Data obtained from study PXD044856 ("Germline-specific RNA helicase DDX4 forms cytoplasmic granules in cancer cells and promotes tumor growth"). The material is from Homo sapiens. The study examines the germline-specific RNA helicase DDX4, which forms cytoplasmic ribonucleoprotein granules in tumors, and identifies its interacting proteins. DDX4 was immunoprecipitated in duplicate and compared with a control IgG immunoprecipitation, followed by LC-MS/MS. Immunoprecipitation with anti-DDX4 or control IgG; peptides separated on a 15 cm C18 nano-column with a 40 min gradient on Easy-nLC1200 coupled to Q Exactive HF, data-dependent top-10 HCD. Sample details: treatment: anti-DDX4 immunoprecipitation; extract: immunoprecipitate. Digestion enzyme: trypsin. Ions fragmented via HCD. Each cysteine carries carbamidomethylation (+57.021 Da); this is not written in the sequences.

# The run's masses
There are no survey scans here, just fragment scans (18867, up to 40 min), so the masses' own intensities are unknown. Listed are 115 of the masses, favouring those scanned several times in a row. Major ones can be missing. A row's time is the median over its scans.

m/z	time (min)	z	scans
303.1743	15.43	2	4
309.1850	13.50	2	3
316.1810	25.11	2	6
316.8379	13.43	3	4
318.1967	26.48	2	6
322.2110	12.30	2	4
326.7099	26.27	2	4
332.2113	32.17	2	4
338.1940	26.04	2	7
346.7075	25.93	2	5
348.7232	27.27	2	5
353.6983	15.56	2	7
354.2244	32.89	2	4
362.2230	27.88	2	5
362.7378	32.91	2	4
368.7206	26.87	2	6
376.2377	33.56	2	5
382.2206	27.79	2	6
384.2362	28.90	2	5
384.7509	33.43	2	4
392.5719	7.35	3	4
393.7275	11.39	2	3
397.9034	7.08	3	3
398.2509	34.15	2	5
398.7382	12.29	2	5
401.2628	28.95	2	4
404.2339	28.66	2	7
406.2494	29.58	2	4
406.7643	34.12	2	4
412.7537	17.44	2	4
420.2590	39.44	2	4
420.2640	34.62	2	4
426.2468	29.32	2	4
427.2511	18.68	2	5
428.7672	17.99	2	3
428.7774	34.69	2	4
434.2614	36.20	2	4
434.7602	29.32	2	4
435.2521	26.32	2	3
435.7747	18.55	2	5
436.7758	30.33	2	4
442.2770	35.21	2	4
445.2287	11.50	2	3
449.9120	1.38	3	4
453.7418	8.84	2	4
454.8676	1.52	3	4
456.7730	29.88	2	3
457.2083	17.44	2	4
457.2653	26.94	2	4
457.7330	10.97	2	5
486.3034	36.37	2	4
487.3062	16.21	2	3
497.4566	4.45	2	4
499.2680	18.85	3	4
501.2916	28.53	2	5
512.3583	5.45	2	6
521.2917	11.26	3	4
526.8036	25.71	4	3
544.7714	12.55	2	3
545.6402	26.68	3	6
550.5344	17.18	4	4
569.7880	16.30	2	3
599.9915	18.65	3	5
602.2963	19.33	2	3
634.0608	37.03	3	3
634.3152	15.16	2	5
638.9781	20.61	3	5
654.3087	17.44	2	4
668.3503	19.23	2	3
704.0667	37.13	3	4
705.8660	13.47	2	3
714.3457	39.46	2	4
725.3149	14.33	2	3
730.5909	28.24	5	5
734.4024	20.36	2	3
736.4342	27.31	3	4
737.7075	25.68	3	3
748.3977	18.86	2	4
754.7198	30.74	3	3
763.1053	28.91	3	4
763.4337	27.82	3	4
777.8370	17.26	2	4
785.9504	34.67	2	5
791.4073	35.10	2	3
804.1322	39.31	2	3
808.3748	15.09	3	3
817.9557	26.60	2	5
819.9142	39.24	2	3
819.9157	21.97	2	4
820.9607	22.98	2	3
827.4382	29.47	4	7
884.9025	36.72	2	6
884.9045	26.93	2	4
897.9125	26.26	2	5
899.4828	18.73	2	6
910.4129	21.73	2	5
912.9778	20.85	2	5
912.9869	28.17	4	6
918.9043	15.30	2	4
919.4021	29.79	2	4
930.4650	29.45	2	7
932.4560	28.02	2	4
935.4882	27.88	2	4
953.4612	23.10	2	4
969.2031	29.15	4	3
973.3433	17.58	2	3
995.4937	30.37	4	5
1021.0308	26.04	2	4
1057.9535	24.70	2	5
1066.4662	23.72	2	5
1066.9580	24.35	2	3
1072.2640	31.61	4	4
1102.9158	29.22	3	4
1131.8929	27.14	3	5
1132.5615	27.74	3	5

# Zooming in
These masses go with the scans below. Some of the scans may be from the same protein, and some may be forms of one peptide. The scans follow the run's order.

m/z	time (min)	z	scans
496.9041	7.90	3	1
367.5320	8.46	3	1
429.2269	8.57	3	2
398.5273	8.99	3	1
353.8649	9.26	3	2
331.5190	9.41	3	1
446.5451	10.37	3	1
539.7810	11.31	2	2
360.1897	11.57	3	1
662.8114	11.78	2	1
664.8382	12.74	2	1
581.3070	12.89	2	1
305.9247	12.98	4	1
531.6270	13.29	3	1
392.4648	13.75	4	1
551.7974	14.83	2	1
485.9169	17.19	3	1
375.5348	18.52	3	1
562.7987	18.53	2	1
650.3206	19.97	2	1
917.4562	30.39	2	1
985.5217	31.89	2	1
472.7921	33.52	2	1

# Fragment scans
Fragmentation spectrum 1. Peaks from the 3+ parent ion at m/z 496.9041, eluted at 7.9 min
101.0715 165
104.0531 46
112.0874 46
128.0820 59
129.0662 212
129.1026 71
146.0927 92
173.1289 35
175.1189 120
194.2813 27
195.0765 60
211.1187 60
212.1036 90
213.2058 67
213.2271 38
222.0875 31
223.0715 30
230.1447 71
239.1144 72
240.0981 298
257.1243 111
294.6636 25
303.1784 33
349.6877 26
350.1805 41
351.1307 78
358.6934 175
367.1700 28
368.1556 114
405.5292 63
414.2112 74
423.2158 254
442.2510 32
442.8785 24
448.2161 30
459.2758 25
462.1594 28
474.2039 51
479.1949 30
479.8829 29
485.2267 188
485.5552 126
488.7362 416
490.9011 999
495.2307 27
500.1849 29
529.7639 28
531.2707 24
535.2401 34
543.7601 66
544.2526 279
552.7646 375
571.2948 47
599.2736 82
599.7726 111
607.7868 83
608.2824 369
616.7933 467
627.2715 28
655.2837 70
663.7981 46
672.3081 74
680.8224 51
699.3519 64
Fragment assignments:
y1 +R 175.1189
y2 +Q 303.1784
y3 +R 459.2758
y3(2+) 230.1447
y4(2+) +E 294.6636
y5(2+) +Q 358.6934
y6(2+) +E 423.2158
y7(2+) +M 488.7362
y8(2+) +Q 552.7646
y9(2+) +Q 616.7933
y10(2+) +Q 680.8224
b2 +QQ 257.1243
y3-NH3 442.2510
y4-NH3 571.2948
y5-NH3 699.3519
y5-H2O(2+) 349.6877
y5-NH3(2+) 350.1805
y6-H2O(2+) 414.2112
y8-H2O(2+) 543.7601
y8-NH3(2+) 544.2526
y9-H2O(2+) 607.7868
y9-NH3(2+) 608.2824
y10-NH3(2+) 672.3081
b2-H2O 239.1144
b2-NH3 240.0981
b3-H2O 367.1700
b3-NH3 368.1556
b4-H2O 495.2307
a1 101.0715
parent-H2O(3+) 490.9011
immonium M 104.0531
immonium R-NH3 112.0874
What it could be: {"QQQQMEQERQR": "very strong, 99%"}

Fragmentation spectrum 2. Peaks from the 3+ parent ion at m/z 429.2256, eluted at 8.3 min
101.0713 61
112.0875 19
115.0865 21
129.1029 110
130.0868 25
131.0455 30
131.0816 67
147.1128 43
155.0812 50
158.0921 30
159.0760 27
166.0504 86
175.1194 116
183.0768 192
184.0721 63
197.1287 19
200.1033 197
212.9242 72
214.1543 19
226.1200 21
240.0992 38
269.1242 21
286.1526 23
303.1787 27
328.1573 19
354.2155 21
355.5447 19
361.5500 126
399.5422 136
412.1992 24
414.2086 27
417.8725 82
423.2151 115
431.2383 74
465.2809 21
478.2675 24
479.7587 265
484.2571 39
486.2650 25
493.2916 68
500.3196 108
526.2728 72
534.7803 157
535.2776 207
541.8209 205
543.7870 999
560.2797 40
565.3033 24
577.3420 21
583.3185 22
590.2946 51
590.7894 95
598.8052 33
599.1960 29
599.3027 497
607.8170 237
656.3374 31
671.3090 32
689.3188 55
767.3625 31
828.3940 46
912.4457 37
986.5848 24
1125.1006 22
Fragment assignments:
y1 +R 175.1194
y2 +Q 303.1787
y3 +Q 431.2383
y4 +E 560.2797
y5 +E 689.3188
y6(2+) +R 423.2151
y7(2+) +L 479.7587
y8(2+) +Q 543.7870
y9(2+) +Q 607.8170
b2 +AQ 200.1033
y1-NH3 158.0921
y2-NH3 286.1526
y3-NH3 414.2086
y5-H2O 671.3090
y6-NH3 828.3940
y8-H2O(2+) 534.7803
y8-NH3(2+) 535.2776
y9-H2O(2+) 598.8052
y9-NH3(2+) 599.3027
b2-NH3 183.0768
immonium Q 101.0713
immonium R-NH3 112.0875
What it could be: {"AQQLREEQQR": "very strong, 99%"}

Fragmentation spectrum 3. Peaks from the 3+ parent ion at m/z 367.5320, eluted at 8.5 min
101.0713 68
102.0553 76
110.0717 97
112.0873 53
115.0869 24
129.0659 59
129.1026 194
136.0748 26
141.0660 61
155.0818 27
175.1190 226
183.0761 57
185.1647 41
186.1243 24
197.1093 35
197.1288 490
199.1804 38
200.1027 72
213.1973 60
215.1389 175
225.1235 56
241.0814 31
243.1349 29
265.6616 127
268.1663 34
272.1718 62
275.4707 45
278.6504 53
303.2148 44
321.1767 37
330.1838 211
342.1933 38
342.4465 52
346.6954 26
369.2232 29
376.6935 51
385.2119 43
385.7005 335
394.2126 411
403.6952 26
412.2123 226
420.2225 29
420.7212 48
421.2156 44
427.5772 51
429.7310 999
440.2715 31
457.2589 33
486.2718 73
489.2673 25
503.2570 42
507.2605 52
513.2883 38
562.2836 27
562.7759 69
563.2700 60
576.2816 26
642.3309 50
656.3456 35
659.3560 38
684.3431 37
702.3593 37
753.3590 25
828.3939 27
Fragment assignments:
y1 +R 175.1190
y4(2+) +QAR 265.6616
y5 +E 659.3560
y5(2+) 330.1838
y6(2+) +Q 394.2126
y7(2+) +A 429.7310
y8(2+) +L 486.2718
b2 +EL 243.1349
y4-NH3 513.2883
y5-NH3 642.3309
y5-H2O(2+) 321.1767
y6-H2O(2+) 385.2119
y6-NH3(2+) 385.7005
y7-H2O(2+) 420.7212
y7-NH3(2+) 421.2156
b2-H2O 225.1235
a1 102.0553
a2 215.1389
internal AQ 200.1027
immonium Q 101.0713
immonium R-NH3 112.0873
What it could be: {"ELAQEQARR": "very strong, 99%"}

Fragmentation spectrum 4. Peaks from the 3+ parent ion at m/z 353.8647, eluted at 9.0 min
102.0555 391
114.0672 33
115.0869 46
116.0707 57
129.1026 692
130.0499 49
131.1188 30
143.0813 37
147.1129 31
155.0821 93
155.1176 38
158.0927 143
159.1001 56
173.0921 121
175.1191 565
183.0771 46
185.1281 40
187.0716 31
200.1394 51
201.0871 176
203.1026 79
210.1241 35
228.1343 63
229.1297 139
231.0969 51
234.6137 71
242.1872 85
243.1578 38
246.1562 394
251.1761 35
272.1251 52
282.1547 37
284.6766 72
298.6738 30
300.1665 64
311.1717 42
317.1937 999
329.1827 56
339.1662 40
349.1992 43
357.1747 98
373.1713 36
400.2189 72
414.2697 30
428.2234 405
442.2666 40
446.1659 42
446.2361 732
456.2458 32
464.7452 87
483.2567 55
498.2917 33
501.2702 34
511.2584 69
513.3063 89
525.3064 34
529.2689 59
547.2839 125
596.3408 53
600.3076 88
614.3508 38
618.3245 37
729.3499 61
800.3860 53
Fragment assignments:
y1 +R 175.1191
y2 +A 246.1562
y3 +A 317.1937
y3(2+) 159.1001
y4 +E 446.2361
y5 +T 547.2839
y6 +A 618.3245
b2 +LK 242.1872
b4 +AE 442.2666
b5 +A 513.3063
b6 +T 614.3508
y1-NH3 158.0927
y2-NH3 229.1297
y3-NH3 300.1665
y4-H2O 428.2234
y5-H2O 529.2689
y6-H2O 600.3076
y7-H2O 729.3499
y8-H2O 800.3860
y9-H2O(2+) 464.7452
b6-H2O 596.3408
b6-H2O(2+) 298.6738
a4 414.2697
internal AA-CO 115.0869
internal AA 143.0813
internal AT-H2O 155.0821
internal AT 173.0921
internal AE-H2O 183.0771
internal KA 200.1394
internal AE 201.0871
internal TE-CO 203.1026
internal TE 231.0969
internal AEA 272.1251
internal KAE-H2O 311.1717
internal KAE 329.1827
internal AEAT 373.1713
internal KAEA 400.2189
immonium E 102.0555
What it could be: {"LKAEATEAAR": "very strong, 98%"}

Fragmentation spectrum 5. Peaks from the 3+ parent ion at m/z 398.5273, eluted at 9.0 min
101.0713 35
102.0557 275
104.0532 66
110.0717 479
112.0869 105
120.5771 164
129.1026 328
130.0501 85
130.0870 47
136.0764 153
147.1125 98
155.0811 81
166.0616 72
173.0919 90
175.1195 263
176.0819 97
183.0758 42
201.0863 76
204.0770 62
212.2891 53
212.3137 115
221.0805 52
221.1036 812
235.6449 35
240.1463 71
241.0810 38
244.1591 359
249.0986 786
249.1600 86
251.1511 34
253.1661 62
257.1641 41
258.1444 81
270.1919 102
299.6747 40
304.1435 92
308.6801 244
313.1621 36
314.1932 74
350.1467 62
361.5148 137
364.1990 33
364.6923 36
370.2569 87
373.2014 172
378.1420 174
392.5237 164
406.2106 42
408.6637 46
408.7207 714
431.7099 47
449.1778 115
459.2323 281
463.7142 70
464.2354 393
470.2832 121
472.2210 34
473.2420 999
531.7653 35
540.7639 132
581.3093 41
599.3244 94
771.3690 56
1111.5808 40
Fragment assignments:
y1 +R 175.1195
y4(2+) +GVR 244.1591
y5(2+) +E 308.6801
y6(2+) +E 373.2014
y7(2+) +A 408.7207
y8(2+) +E 473.2420
y9(3+) +H 361.5148
b2 +[Gln->pyro-Glu]-QH 249.0986
b3 +E 378.1420
b4 +A 449.1778
y2-NH3 314.1932
y4-NH3 470.2832
y4-NH3(2+) 235.6449
y5-NH3 599.3244
y5-H2O(2+) 299.6747
y6-H2O(2+) 364.1990
y6-NH3(2+) 364.6923
y8-H2O(2+) 464.2354
a2 221.1036
a3 350.1467
parent-H2O(3+) 392.5237
internal EA-CO 173.0919
internal EA-H2O 183.0758
internal EA 201.0863
immonium Q 101.0713
immonium E 102.0557
immonium H 110.0717
immonium R-NH3 112.0869
What it could be: {"[Gln->pyro-Glu]-QHEAEEGVRR": "very strong, 99%"}

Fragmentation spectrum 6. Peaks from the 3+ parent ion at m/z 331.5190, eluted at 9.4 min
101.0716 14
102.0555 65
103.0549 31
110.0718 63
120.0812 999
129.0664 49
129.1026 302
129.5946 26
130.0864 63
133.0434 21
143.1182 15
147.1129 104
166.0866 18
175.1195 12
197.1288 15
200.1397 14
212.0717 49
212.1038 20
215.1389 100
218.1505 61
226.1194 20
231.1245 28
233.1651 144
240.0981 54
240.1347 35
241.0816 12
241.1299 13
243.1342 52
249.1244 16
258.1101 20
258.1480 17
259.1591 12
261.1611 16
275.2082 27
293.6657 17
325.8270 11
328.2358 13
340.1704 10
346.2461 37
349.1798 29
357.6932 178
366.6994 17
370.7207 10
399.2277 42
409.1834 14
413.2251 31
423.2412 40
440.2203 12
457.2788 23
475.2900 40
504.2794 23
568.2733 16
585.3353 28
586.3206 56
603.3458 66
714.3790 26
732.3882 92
Fragment assignments:
y1 +K 147.1129
y2 +A 218.1505
y3 +K 346.2461
y4 +E 475.2900
y5 +Q 603.3458
y6 +E 732.3882
y6(2+) 366.6994
y7(2+) +I 423.2412
b2 +FI 261.1611
y1-H2O 129.1026
y1-NH3 130.0864
y2-H2O 200.1397
y3-H2O 328.2358
y4-H2O 457.2788
y5-H2O 585.3353
y5-NH3 586.3206
y5-NH3(2+) 293.6657
y6-H2O 714.3790
y6-H2O(2+) 357.6932
a2 233.1651
internal IE-CO 215.1389
internal EQ-H2O 240.0981
internal EK-H2O 240.1347
internal IE 243.1342
internal EQ 258.1101
internal EK 258.1480
immonium Q 101.0716
immonium E 102.0555
immonium F 120.0812
What it could be: {"FIEQEKAK": "very strong, 99%"}

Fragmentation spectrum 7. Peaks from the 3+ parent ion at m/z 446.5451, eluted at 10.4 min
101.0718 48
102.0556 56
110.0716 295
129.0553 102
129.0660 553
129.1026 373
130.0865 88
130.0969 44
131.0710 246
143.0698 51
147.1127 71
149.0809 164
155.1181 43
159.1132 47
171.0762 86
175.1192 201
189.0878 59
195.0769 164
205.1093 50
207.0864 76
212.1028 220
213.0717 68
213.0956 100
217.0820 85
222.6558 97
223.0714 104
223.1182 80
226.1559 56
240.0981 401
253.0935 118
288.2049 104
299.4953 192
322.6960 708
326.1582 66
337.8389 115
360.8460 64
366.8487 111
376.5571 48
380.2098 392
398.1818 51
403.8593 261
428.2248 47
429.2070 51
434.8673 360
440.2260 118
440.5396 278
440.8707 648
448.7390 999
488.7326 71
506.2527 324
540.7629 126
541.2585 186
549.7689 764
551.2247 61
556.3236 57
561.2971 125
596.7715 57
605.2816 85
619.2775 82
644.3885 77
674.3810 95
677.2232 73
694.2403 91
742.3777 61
Fragment assignments:
y1 +R 175.1192
y2 +L 288.2049
y3(2+) +R 222.6558
y5 +AE 644.3885
y5(2+) 322.6960
y6(2+) +D 380.2098
y7(2+) +H 448.7390
y8(2+) +D 506.2527
y8(3+) 337.8389
y9(2+) +S 549.7689
y9(3+) 366.8487
b2 +[Gln->pyro-Glu]-QQ 240.0981
b6 694.2403
y4-NH3 556.3236
y7-NH3(2+) 440.2260
y9-H2O(2+) 540.7629
y9-NH3(2+) 541.2585
y10-NH3(2+) 605.2816
b2-NH3 223.0714
b6-NH3 677.2232
a2 212.1028
parent-H2O(3+) 440.5396
parent-NH3(3+) 440.8707
internal DH 253.0935
immonium Q 101.0718
immonium E 102.0556
immonium H 110.0716
What it could be: {"[Gln->pyro-Glu]-QQSDHDAERLR": "very strong, 99%"}

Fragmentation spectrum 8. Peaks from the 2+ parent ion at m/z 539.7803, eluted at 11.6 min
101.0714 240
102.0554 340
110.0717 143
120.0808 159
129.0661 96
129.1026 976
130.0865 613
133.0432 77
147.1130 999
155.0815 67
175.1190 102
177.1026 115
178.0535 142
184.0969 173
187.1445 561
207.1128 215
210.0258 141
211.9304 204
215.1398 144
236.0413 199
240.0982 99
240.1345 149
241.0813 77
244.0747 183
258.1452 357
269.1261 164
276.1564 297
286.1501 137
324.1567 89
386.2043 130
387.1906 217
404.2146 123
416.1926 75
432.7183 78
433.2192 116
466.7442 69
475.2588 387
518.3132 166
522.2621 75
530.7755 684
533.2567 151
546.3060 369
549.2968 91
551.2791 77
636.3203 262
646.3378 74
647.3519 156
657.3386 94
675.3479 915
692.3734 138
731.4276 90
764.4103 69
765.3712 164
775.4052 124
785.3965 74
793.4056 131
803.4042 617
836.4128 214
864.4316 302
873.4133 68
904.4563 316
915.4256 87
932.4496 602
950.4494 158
Fragment assignments:
y1 +K 147.1130
y2 +E 276.1564
y3 +Q 404.2146
y4 +E 533.2567
y5 +I 646.3378
y6 +F 793.4056
y7(2+) +R 475.2588
b2 +ER 286.1501
b3 +F 433.2192
b4 +I 546.3060
b5 +E 675.3479
b6 +Q 803.4042
b7 +E 932.4496
y1-H2O 129.1026
y1-NH3 130.0865
y2-H2O 258.1452
y3-H2O 386.2043
y3-NH3 387.1906
y6-H2O 775.4052
y7-NH3(2+) 466.7442
b2-NH3 269.1261
b3-NH3 416.1926
b5-H2O 657.3386
b6-H2O 785.3965
b7-NH3 915.4256
a1 102.0554
a5 647.3519
a7 904.4563
parent-H2O(2+) 530.7755
immonium Q 101.0714
immonium F 120.0808
What it could be: {"ERFIEQEK": "very strong, 99%"}

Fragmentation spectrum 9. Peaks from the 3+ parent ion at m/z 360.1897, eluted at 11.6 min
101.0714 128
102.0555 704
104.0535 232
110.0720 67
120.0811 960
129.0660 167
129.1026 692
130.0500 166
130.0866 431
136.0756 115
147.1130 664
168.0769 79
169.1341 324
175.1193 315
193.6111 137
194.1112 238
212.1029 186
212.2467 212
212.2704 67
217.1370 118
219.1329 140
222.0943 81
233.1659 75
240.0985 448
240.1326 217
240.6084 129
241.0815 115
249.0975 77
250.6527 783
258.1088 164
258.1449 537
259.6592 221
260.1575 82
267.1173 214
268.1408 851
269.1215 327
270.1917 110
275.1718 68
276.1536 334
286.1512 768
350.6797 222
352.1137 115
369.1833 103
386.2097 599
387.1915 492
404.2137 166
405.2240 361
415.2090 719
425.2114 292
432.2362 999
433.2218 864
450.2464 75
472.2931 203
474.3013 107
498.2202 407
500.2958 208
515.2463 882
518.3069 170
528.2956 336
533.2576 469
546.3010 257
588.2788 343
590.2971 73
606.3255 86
Same neutral mass as scan 8, at another charge and at about the same time. Recurring here: scan 8's b2, b3, b4, y1, y2, y3 and y4.
Fragment assignments:
y1 +K 147.1130
y2 +E 276.1536
y3 +Q 404.2137
y4 +E 533.2576
b2 +ER 286.1512
b3 +F 433.2218
b4 +I 546.3010
y1-H2O 129.1026
y1-NH3 130.0866
y2-H2O 258.1449
y3-NH3 387.1915
y4-H2O 515.2463
b2-H2O 268.1408
b2-NH3 269.1215
b3-H2O 415.2090
b4-H2O 528.2956
a1 102.0555
a3 405.2240
a4 518.3069
internal EQ-H2O 240.0985
internal EQ 258.1088
immonium Q 101.0714
immonium F 120.0811
What it could be: {"ERFIEQEK": "very strong, 99%"}

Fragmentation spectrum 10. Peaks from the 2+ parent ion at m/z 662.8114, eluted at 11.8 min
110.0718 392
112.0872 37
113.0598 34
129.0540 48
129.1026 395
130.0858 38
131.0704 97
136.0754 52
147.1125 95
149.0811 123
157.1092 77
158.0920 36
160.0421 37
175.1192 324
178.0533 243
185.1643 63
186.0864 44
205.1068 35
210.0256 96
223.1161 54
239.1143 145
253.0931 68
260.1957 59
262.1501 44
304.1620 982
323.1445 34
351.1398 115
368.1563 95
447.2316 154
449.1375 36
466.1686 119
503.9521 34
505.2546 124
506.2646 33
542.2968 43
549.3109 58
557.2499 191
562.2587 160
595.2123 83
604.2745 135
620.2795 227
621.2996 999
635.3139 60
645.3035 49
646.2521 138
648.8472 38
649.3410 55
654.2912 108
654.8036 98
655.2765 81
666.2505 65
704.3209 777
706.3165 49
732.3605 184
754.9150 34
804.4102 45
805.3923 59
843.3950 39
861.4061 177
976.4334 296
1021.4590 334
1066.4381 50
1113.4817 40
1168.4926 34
Fragment assignments:
y1 +R 175.1192
y2 +E 304.1620
y6 704.3209
b5 621.2996
b7 +PS 805.3923
b9 +TD 1021.4590
y1-H2O 157.1092
y1-NH3 158.0920
b5-NH3 604.2745
parent-NH3(2+) 654.2912
immonium R-NH3 112.0872
immonium Y 136.0754
What it could be: {"RSYVDPSTDER": "very strong, 99%"}

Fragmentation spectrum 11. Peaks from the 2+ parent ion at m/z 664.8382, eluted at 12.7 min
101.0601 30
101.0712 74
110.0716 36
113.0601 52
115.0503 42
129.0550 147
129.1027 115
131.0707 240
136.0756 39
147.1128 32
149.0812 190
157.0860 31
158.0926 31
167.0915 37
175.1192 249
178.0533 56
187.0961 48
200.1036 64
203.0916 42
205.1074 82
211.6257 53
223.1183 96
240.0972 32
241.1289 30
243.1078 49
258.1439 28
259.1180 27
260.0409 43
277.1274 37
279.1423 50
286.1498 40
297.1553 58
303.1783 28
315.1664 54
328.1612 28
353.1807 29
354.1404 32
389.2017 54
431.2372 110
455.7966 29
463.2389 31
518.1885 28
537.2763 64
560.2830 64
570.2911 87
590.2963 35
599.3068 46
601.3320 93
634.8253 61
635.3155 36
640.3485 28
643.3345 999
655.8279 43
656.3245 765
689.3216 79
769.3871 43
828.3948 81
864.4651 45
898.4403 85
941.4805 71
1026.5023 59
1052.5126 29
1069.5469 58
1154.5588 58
Relative to scan 2, this peptide measures about 43.01 Da heavier. The peaks in common include that scan's y1, y2, y3, y4 and y5. Moved by the same mass: scan 2's b2 to 243.1078.
Fragment assignments:
y1 +R 175.1192
y2 +Q 303.1783
y3 +Q 431.2372
y4 +E 560.2830
y5 +E 689.3216
b1 +[Carbamyl]-A 115.0503
b2 +Q 243.1078
b5 +QLR 640.3485
b7 +EE 898.4403
b8 +Q 1026.5023
b9 +Q 1154.5588
y1-NH3 158.0926
y2-NH3 286.1498
y6-NH3 828.3948
y7-NH3 941.4805
y8-NH3 1069.5469
y9-NH3(2+) 599.3068
b3-NH3 354.1404
parent-H2O(2+) 655.8279
parent-NH3(2+) 656.3245
immonium Q 101.0712
What it could be: {"[Carbamyl]-AQQLREEQQR": "strong, 85%", "anything else": "very weak, 15%"}

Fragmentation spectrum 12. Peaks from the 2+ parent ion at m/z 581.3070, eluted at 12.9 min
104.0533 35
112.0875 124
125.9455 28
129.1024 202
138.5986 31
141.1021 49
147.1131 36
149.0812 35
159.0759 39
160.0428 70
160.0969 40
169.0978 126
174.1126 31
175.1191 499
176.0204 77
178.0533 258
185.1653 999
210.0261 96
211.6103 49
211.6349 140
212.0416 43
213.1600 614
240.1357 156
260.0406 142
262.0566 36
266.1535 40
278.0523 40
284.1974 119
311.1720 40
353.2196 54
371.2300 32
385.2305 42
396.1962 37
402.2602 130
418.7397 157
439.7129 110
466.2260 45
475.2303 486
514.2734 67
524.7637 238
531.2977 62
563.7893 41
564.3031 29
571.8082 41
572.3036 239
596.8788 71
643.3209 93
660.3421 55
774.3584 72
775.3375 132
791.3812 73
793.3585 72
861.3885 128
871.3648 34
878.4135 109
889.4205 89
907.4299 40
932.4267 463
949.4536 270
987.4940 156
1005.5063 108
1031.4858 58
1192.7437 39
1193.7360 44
Fragment assignments:
y1 +R 175.1191
y3 +AR 402.2602
y4 +E 531.2977
y5 +E 660.3421
y6 +M 791.3812
y6(2+) 396.1962
y7 +S 878.4135
y7(2+) 439.7129
y8 +A 949.4536
y8(2+) 475.2303
y9(2+) +V 524.7637
b2 +LV 213.1600
b3 +A 284.1974
b4 +S 371.2300
b9 987.4940
y3-NH3 385.2305
y4-NH3 514.2734
y5-NH3 643.3209
y6-NH3 774.3584
y7-NH3 861.3885
y8-NH3 932.4267
y8-H2O(2+) 466.2260
y9-NH3 1031.4858
b4-H2O 353.2196
a2 185.1653
parent-H2O(2+) 572.3036
internal AS 159.0759
immonium M 104.0533
immonium R-NH3 112.0875
What it could be: {"LVASMEEARR": "very strong, 99%"}

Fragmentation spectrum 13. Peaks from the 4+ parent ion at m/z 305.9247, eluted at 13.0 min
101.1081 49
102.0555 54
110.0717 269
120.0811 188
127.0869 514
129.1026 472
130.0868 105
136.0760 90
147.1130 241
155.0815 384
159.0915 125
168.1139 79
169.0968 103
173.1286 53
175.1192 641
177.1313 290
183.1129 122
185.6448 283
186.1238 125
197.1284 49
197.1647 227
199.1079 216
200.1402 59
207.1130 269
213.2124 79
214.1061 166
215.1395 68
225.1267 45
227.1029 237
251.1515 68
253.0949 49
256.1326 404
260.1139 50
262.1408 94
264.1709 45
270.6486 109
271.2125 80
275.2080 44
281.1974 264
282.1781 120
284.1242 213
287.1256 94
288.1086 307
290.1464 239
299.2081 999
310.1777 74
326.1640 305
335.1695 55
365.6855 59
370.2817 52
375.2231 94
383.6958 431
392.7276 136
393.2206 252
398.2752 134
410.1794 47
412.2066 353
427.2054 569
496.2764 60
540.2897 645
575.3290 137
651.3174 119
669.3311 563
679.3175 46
Fragment assignments:
y1 +R 175.1192
y2 +D 290.1464
y3 +H 427.2054
y3(2+) 214.1061
y4 +L 540.2897
y4(2+) 270.6486
y5 +E 669.3311
y5(2+) 335.1695
y6(2+) +P 383.6958
y6(3+) 256.1326
y7(2+) +G 412.2066
b2 +KG 186.1238
b3 +L 299.2081
b4 +V 398.2752
y3-NH3 410.1794
y5-H2O 651.3174
y5-H2O(2+) 326.1640
b2-H2O 168.1139
b2-NH3 169.0968
b3-H2O 281.1974
b3-NH3 282.1781
a1 101.1081
a3 271.2125
a4 370.2817
internal GP-CO 127.0869
internal GP 155.0815
internal PE-CO 199.1079
internal PE 227.1029
internal LH 251.1515
internal HD 253.0949
internal GPE 284.1242
immonium E 102.0555
immonium H 110.0717
What it could be: {"KGLVGPELHDR": "very strong, 99%"}

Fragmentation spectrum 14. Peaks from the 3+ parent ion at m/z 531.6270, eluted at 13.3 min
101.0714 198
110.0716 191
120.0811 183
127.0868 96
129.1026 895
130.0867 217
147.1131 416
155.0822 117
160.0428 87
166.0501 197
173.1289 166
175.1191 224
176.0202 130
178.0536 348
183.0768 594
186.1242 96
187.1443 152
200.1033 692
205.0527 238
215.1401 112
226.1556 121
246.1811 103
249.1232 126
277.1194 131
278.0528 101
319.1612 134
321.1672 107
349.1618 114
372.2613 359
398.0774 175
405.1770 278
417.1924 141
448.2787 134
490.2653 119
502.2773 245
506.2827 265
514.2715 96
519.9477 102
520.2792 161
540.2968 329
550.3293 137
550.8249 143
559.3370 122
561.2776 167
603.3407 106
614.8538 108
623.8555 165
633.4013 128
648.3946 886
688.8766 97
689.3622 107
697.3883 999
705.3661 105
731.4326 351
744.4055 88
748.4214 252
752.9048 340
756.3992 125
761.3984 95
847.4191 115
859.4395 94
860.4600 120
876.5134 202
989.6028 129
Fragment assignments:
y1 +K 147.1131
y2 +V 246.1811
y4 +TT 448.2787
y6 +GK 633.4013
y7 +D 748.4214
y8 +K 876.5134
y9 +L 989.6028
y10(2+) +Q 559.3370
y11(2+) +E 623.8555
y12(2+) +F 697.3883
b2 +AQ 200.1033
y1-H2O 129.1026
y1-NH3 130.0867
y10-H2O(2+) 550.3293
y10-NH3(2+) 550.8249
y11-H2O(2+) 614.8538
y12-NH3(2+) 688.8766
y13-NH3(2+) 752.9048
b2-NH3 183.0768
internal QFE 405.1770
immonium Q 101.0714
immonium F 120.0811
What it could be: {"AQFEQLKDGKTTVK": "very strong, 99%"}

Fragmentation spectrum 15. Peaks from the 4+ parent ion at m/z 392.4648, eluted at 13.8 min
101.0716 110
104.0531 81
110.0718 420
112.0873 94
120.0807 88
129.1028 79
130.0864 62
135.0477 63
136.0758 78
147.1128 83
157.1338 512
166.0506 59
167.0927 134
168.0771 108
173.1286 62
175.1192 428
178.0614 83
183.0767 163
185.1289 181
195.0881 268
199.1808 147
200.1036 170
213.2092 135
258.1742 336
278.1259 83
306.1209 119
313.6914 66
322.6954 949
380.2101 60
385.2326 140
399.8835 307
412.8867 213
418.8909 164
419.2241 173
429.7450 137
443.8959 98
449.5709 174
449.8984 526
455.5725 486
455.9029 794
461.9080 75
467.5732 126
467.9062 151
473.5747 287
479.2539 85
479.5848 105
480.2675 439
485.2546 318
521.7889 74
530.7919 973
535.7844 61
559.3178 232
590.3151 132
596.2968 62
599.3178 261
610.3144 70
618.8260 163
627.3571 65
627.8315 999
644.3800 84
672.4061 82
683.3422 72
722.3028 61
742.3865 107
Fragment assignments:
y1 +R 175.1192
y4(2+) +LAR 258.1742
y5 +E 644.3800
y5(2+) 322.6954
y6(2+) +D 380.2101
y7(2+) +V 429.7450
y8(2+) +T 480.2675
y9(2+) +T 530.7919
y10(2+) +H 599.3178
y10(3+) 399.8835
y11(2+) +G 627.8315
y11(3+) 418.8909
y13(3+) +AQ 485.2546
b2 +LA 185.1289
y3-NH3 385.2326
y5-NH3 627.3571
y5-H2O(2+) 313.6914
y6-NH3 742.3865
y9-H2O(2+) 521.7889
y12-NH3(2+) 683.3422
a2 157.1338
internal GH-CO 167.0927
internal GH 195.0881
internal AQ 200.1036
immonium Q 101.0716
immonium H 110.0718
immonium R-NH3 112.0873
y11(3+) 13C 419.2241
What it could be: {"LAQGHTTVDELARR": "very strong, 99%"}

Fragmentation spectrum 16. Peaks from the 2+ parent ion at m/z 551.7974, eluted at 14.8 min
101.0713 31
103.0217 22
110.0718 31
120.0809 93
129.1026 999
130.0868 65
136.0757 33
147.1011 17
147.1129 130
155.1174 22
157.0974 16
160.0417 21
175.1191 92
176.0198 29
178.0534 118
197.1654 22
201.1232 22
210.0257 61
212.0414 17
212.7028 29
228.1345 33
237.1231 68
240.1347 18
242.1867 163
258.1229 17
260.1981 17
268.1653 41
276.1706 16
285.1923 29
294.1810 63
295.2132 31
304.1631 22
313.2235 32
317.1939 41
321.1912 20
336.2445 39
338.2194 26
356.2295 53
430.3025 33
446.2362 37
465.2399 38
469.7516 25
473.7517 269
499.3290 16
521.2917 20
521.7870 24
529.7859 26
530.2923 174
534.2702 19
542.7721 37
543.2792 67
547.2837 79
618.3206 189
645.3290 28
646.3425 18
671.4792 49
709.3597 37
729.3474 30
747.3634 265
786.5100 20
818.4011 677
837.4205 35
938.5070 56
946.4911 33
Against scan 4, this peptide measures about 43.01 Da heavier. Recurring here: that scan's y1, y3, y4, y5 and y6. Moved by the same mass: scan 4's b2 to 285.1923.
Fragment assignments:
y1 +R 175.1191
y3 +AA 317.1939
y4 +E 446.2362
y5 +T 547.2837
y6 +A 618.3206
y7 +E 747.3634
y8 +A 818.4011
y9 +K 946.4911
y9(2+) 473.7517
b1 +[Carbamyl]-L 157.0974
b2 +K 285.1923
b3 +A 356.2295
y7-H2O 729.3474
y9-NH3(2+) 465.2399
b2-NH3 268.1653
b3-H2O 338.2194
a1 129.1026
parent-NH3(2+) 543.2792
What it could be: {"[Carbamyl]-LKAEATEAAR": "strong, 85%", "anything else": "very weak, 15%"}

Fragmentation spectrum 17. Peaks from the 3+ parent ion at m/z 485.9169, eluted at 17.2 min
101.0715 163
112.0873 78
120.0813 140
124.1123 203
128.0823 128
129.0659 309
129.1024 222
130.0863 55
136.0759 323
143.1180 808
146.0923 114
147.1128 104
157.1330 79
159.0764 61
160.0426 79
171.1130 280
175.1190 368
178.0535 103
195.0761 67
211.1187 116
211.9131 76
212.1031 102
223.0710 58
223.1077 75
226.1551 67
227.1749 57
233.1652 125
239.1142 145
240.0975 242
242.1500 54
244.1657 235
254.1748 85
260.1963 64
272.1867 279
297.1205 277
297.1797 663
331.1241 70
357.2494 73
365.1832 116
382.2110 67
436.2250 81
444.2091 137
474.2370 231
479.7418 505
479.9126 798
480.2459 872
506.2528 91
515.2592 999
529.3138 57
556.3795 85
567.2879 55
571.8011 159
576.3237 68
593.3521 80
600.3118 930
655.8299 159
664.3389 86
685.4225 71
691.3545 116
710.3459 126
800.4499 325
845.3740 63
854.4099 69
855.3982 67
Fragment assignments:
y1 +R 175.1190
y4 +YVR 593.3521
y4(2+) 297.1797
y6(2+) +YD 436.2250
y7(2+) +S 479.7418
y8(2+) +A 515.2592
y9(2+) +L 571.8011
y10(2+) +G 600.3118
y11(2+) +Q 664.3389
y4-NH3 576.3237
y5-NH3 691.3545
y6-NH3 854.4099
y8-H2O(2+) 506.2528
y11-NH3(2+) 655.8299
b2-H2O 239.1142
b2-NH3 240.0975
b3-NH3 297.1205
b6-H2O 567.2879
b8-H2O 845.3740
a1 101.0715
parent-H2O(3+) 479.9126
parent-NH3(3+) 480.2459
internal GL-CO 143.1180
internal AS 159.0764
internal GL 171.1130
internal GLA 242.1500
immonium R-NH3 112.0873
immonium Y 136.0759
What it could be: {"QQGLASYDYVRR": "very strong, 99%"}

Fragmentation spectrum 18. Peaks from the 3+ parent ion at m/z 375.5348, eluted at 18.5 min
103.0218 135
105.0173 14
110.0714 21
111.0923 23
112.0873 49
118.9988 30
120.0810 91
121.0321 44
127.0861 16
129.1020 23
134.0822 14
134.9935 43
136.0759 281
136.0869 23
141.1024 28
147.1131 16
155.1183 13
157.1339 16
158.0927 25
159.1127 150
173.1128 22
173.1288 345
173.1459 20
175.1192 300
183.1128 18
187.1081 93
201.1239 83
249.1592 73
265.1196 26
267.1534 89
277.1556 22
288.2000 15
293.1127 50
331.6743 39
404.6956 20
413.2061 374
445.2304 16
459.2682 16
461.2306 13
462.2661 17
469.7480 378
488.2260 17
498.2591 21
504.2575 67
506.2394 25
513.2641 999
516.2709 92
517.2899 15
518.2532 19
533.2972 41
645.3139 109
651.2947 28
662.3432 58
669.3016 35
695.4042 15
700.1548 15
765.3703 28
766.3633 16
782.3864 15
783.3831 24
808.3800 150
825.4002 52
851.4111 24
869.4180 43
Fragment assignments:
y1 +R 175.1192
y3 +MR 462.2661
y4 +A 533.2972
y4(2+) 267.1534
y5 +E 662.3432
y5(2+) 331.6743
y6 +Y 825.4002
y6(2+) 413.2061
y7(2+) +I 469.7480
y8(2+) +S 513.2641
b2 +VS 187.1081
y1-NH3 158.0927
y3-NH3 445.2304
y4-NH3 516.2709
y6-NH3 808.3800
y6-NH3(2+) 404.6956
y7-NH3(2+) 461.2306
y8-H2O(2+) 504.2575
a2 159.1127
internal SI-CO 173.1288
internal SI-H2O 183.1128
internal SI 201.1239
internal IY-CO 249.1592
internal YE-CO 265.1196
internal IY 277.1556
internal YE 293.1127
internal EAMR 488.2260
immonium R-NH3 112.0873
immonium Y 136.0759
What it could be: {"VSIYEAMRR": "very strong, 99%"}

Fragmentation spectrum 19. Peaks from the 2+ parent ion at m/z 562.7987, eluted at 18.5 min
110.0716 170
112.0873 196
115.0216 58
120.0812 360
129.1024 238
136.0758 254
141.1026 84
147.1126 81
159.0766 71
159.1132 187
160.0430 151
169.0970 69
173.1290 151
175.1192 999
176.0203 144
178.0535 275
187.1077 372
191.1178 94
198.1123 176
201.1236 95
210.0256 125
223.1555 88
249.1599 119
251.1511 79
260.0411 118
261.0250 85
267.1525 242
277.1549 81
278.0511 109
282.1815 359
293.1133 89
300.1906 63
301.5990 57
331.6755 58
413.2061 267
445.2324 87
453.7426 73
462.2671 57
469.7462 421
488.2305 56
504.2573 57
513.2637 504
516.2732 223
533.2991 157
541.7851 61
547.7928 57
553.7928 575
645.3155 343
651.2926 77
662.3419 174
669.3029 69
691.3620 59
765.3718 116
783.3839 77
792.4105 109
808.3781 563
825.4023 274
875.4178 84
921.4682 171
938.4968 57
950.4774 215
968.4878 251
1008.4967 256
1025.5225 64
Same neutral mass as scan 18, in a different charge state and at about the same time. The peaks in common include scan 18's y4, y4(2+), y5, y5(2+), y6, y6(2+), y7(2+) and y8(2+).
Fragment assignments:
y1 +R 175.1192
y4 +AMR 533.2991
y4(2+) 267.1525
y5 +E 662.3419
y5(2+) 331.6755
y6 +Y 825.4023
y6(2+) 413.2061
y7 +I 938.4968
y7(2+) 469.7462
y8 +S 1025.5225
y8(2+) 513.2637
b2 +VS 187.1077
b3 +I 300.1906
b8 950.4774
y3-NH3 445.2324
y4-NH3 516.2732
y6-NH3 808.3781
y7-NH3 921.4682
y8-NH3 1008.4967
y8-H2O(2+) 504.2573
b2-H2O 169.0970
b3-H2O 282.1815
a2 159.1132
parent-H2O(2+) 553.7928
internal SI-CO 173.1290
internal SI 201.1236
internal IY-CO 249.1599
internal IY 277.1549
internal YE 293.1133
internal EAMR 488.2305
immonium R-NH3 112.0873
immonium Y 136.0758
What it could be: {"VSIYEAMRR": "very strong, 99%"}

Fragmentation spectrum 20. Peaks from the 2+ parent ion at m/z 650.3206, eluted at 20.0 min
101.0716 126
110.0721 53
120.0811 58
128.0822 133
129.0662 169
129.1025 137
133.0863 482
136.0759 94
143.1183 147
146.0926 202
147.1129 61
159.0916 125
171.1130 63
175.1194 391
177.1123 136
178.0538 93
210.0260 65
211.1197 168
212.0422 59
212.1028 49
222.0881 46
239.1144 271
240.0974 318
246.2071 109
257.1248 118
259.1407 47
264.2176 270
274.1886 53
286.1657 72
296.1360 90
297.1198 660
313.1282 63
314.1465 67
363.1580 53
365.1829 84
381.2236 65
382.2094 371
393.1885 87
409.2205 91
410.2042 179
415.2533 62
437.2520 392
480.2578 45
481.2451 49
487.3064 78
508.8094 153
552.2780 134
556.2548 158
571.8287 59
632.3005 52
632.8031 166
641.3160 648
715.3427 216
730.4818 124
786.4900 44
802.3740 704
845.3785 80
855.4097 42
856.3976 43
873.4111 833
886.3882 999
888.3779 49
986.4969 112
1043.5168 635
Fragment assignments:
y1 +R 175.1194
y2 +V 274.1886
y3 +Y 437.2520
y4 +D 552.2780
y5 +Y 715.3427
y6 +S 802.3740
y7 +A 873.4111
y8 +L 986.4969
y9 +G 1043.5168
b2 +QQ 257.1248
b3 +G 314.1465
b2-H2O 239.1144
b2-NH3 240.0974
b3-H2O 296.1360
b3-NH3 297.1198
b4-H2O 409.2205
b4-NH3 410.2042
b5-H2O 480.2578
b5-NH3 481.2451
b8-H2O 845.3785
a1 101.0716
parent-H2O(2+) 641.3160
internal GL-CO 143.1183
internal GL 171.1130
immonium Y 136.0759
What it could be: {"QQGLASYDYVR": "very strong, 99%"}

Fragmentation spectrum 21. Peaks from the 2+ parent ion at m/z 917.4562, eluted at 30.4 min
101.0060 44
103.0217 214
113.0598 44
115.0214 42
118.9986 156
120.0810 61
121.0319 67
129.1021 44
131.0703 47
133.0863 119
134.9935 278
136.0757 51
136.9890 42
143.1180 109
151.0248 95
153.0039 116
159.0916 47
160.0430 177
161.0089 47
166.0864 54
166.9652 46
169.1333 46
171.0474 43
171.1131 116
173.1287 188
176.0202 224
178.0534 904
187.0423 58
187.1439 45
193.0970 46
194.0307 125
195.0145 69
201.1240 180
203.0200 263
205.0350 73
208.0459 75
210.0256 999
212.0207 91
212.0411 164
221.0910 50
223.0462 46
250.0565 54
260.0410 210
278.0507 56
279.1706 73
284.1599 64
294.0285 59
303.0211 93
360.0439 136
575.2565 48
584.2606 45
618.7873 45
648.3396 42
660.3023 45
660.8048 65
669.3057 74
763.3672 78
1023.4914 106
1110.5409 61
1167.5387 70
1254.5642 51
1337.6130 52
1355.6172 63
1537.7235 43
Fragment assignments:
y1 +F 166.0864
y2 +L 279.1706
b2 +AV 171.1131
b6 648.3396
b7 +D 763.3672
b9 +PY 1023.4914
b10 +S 1110.5409
b11 +G 1167.5387
b12 +S 1254.5642
b13 +T 1355.6172
b12-H2O(2+) 618.7873
b13-H2O 1337.6130
b13-H2O(2+) 669.3057
b15-H2O 1537.7235
a2 143.1180
immonium F 120.0810
immonium Y 136.0757
What it could be: {"AVTGYRDPYSGSTISLF": "very strong, 99%"}

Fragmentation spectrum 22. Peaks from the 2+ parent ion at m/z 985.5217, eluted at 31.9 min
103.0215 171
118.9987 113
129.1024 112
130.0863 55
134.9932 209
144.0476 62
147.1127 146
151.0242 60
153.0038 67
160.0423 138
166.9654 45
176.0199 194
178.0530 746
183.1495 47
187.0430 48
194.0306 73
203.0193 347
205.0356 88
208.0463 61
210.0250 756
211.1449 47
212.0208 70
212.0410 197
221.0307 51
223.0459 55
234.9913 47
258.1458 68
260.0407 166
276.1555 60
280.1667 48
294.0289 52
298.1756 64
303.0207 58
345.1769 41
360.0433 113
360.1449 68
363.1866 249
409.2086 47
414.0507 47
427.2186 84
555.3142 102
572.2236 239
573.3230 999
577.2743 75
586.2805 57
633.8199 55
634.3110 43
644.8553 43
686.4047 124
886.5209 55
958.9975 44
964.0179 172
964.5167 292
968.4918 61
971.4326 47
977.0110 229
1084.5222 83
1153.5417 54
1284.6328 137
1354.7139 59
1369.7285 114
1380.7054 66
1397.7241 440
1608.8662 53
Fragment assignments:
y1 +K 147.1127
y2 +E 276.1555
y3 +S 363.1866
y5 +PL 573.3230
y6 +L 686.4047
y8 +SL 886.5209
b2 +[Carbamyl]-CR 360.1449
b4 +PD 572.2236
b8 971.4326
b9 +L 1084.5222
b10(2+) +S 586.2805
b11 +L 1284.6328
b12 +L 1397.7241
y1-H2O 129.1024
y1-NH3 130.0863
y2-H2O 258.1458
y3-H2O 345.1769
y5-H2O 555.3142
b10-H2O 1153.5417
b10-H2O(2+) 577.2743
b11-H2O(2+) 633.8199
b11-NH3(2+) 634.3110
b12-NH3 1380.7054
a12 1369.7285
parent-NH3(2+) 977.0110
internal PLS-H2O 280.1667
internal PLS 298.1756
internal PLSE 427.2186
What it could be: {"[Carbamyl]-CRPDQLTGLSLLPLSEK": "moderate, 80%", "anything else": "very weak, 20%"}

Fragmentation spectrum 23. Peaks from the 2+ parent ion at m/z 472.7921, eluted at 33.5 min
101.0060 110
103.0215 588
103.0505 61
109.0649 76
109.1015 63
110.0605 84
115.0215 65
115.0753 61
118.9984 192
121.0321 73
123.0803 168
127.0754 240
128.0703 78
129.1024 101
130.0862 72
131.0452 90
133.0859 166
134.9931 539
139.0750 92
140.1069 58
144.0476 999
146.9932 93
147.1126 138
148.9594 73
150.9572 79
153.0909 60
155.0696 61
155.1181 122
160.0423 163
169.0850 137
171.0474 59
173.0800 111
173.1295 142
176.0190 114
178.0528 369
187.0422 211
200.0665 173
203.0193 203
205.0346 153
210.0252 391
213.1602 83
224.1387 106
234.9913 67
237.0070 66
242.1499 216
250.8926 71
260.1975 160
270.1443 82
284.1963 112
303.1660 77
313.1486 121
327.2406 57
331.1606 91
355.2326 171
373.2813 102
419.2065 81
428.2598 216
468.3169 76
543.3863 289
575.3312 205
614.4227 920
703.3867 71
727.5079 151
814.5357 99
Fragment assignments:
y1 +K 147.1126
y2 +L 260.1975
y3 +L 373.2813
y5 +GL 543.3863
y6 +A 614.4227
y7 +I 727.5079
y8 +S 814.5357
b1 +[Carbamyl]-S 131.0452
b3 +SI 331.1606
y1-H2O 129.1024
y1-NH3 130.0862
b2-H2O 200.0665
b3-H2O 313.1486
a1 103.0505
a3 303.1660
internal IAG 242.1499
internal GLL 284.1963
internal IAGL 355.2326
What it could be: {"[Carbamyl]-SSIAGLLLK": "strong, 85%", "anything else": "very weak, 15%"}

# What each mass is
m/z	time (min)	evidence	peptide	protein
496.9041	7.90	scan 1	QQQQMEQERQR	PLEC
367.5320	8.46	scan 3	ELAQEQARR	PLEC
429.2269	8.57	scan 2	AQQLREEQQR	PLEC
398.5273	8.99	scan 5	[Gln->pyro-Glu]-QHEAEEGVRR	PLEC
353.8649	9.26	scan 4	LKAEATEAAR	PLEC
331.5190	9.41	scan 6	FIEQEKAK	PLEC
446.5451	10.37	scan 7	[Gln->pyro-Glu]-QQSDHDAERLR	PLEC
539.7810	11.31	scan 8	ERFIEQEK	PLEC
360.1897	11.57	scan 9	ERFIEQEK	PLEC
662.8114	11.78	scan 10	RSYVDPSTDER	PLEC
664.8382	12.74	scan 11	[Carbamyl]-AQQLREEQQR	PLEC
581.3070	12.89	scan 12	LVASMEEARR	PLEC
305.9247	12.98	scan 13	KGLVGPELHDR	PLEC
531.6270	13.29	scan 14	AQFEQLKDGKTTVK	PLEC
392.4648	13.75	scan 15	LAQGHTTVDELARR	PLEC
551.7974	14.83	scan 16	[Carbamyl]-LKAEATEAAR	PLEC
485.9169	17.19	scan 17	QQGLASYDYVRR	PLEC
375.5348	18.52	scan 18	VSIYEAMRR	PLEC
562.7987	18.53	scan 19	VSIYEAMRR	PLEC
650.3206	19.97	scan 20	QQGLASYDYVR	PLEC
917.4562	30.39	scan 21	AVTGYRDPYSGSTISLF	PLEC
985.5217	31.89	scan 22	[Carbamyl]-CRPDQLTGLSLLPLSEK (uncertain)	PLEC, if the peptide is right
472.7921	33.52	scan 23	[Carbamyl]-SSIAGLLLK	PLEC

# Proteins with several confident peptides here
- Scans 1, 2, 3, 4, 5, 6, 7, 8, 9, 10, 11, 12, 13, 14, 15, 16, 17, 18, 19, 20, 21 and 23: 18 peptides of Plectin (PLEC, Q15149). These scans cover residues 2349-2358, 2474-2482, 2576-2586, 2643-2652, 2664-2694, 2696-2705, 2809-2822, 2833-2841, 3463-3476, 3506-3514, 3569-3585, 3771-3782, 3887-3897 and 3981-3991 of its 4684 residues. Scan 22 may belong here too.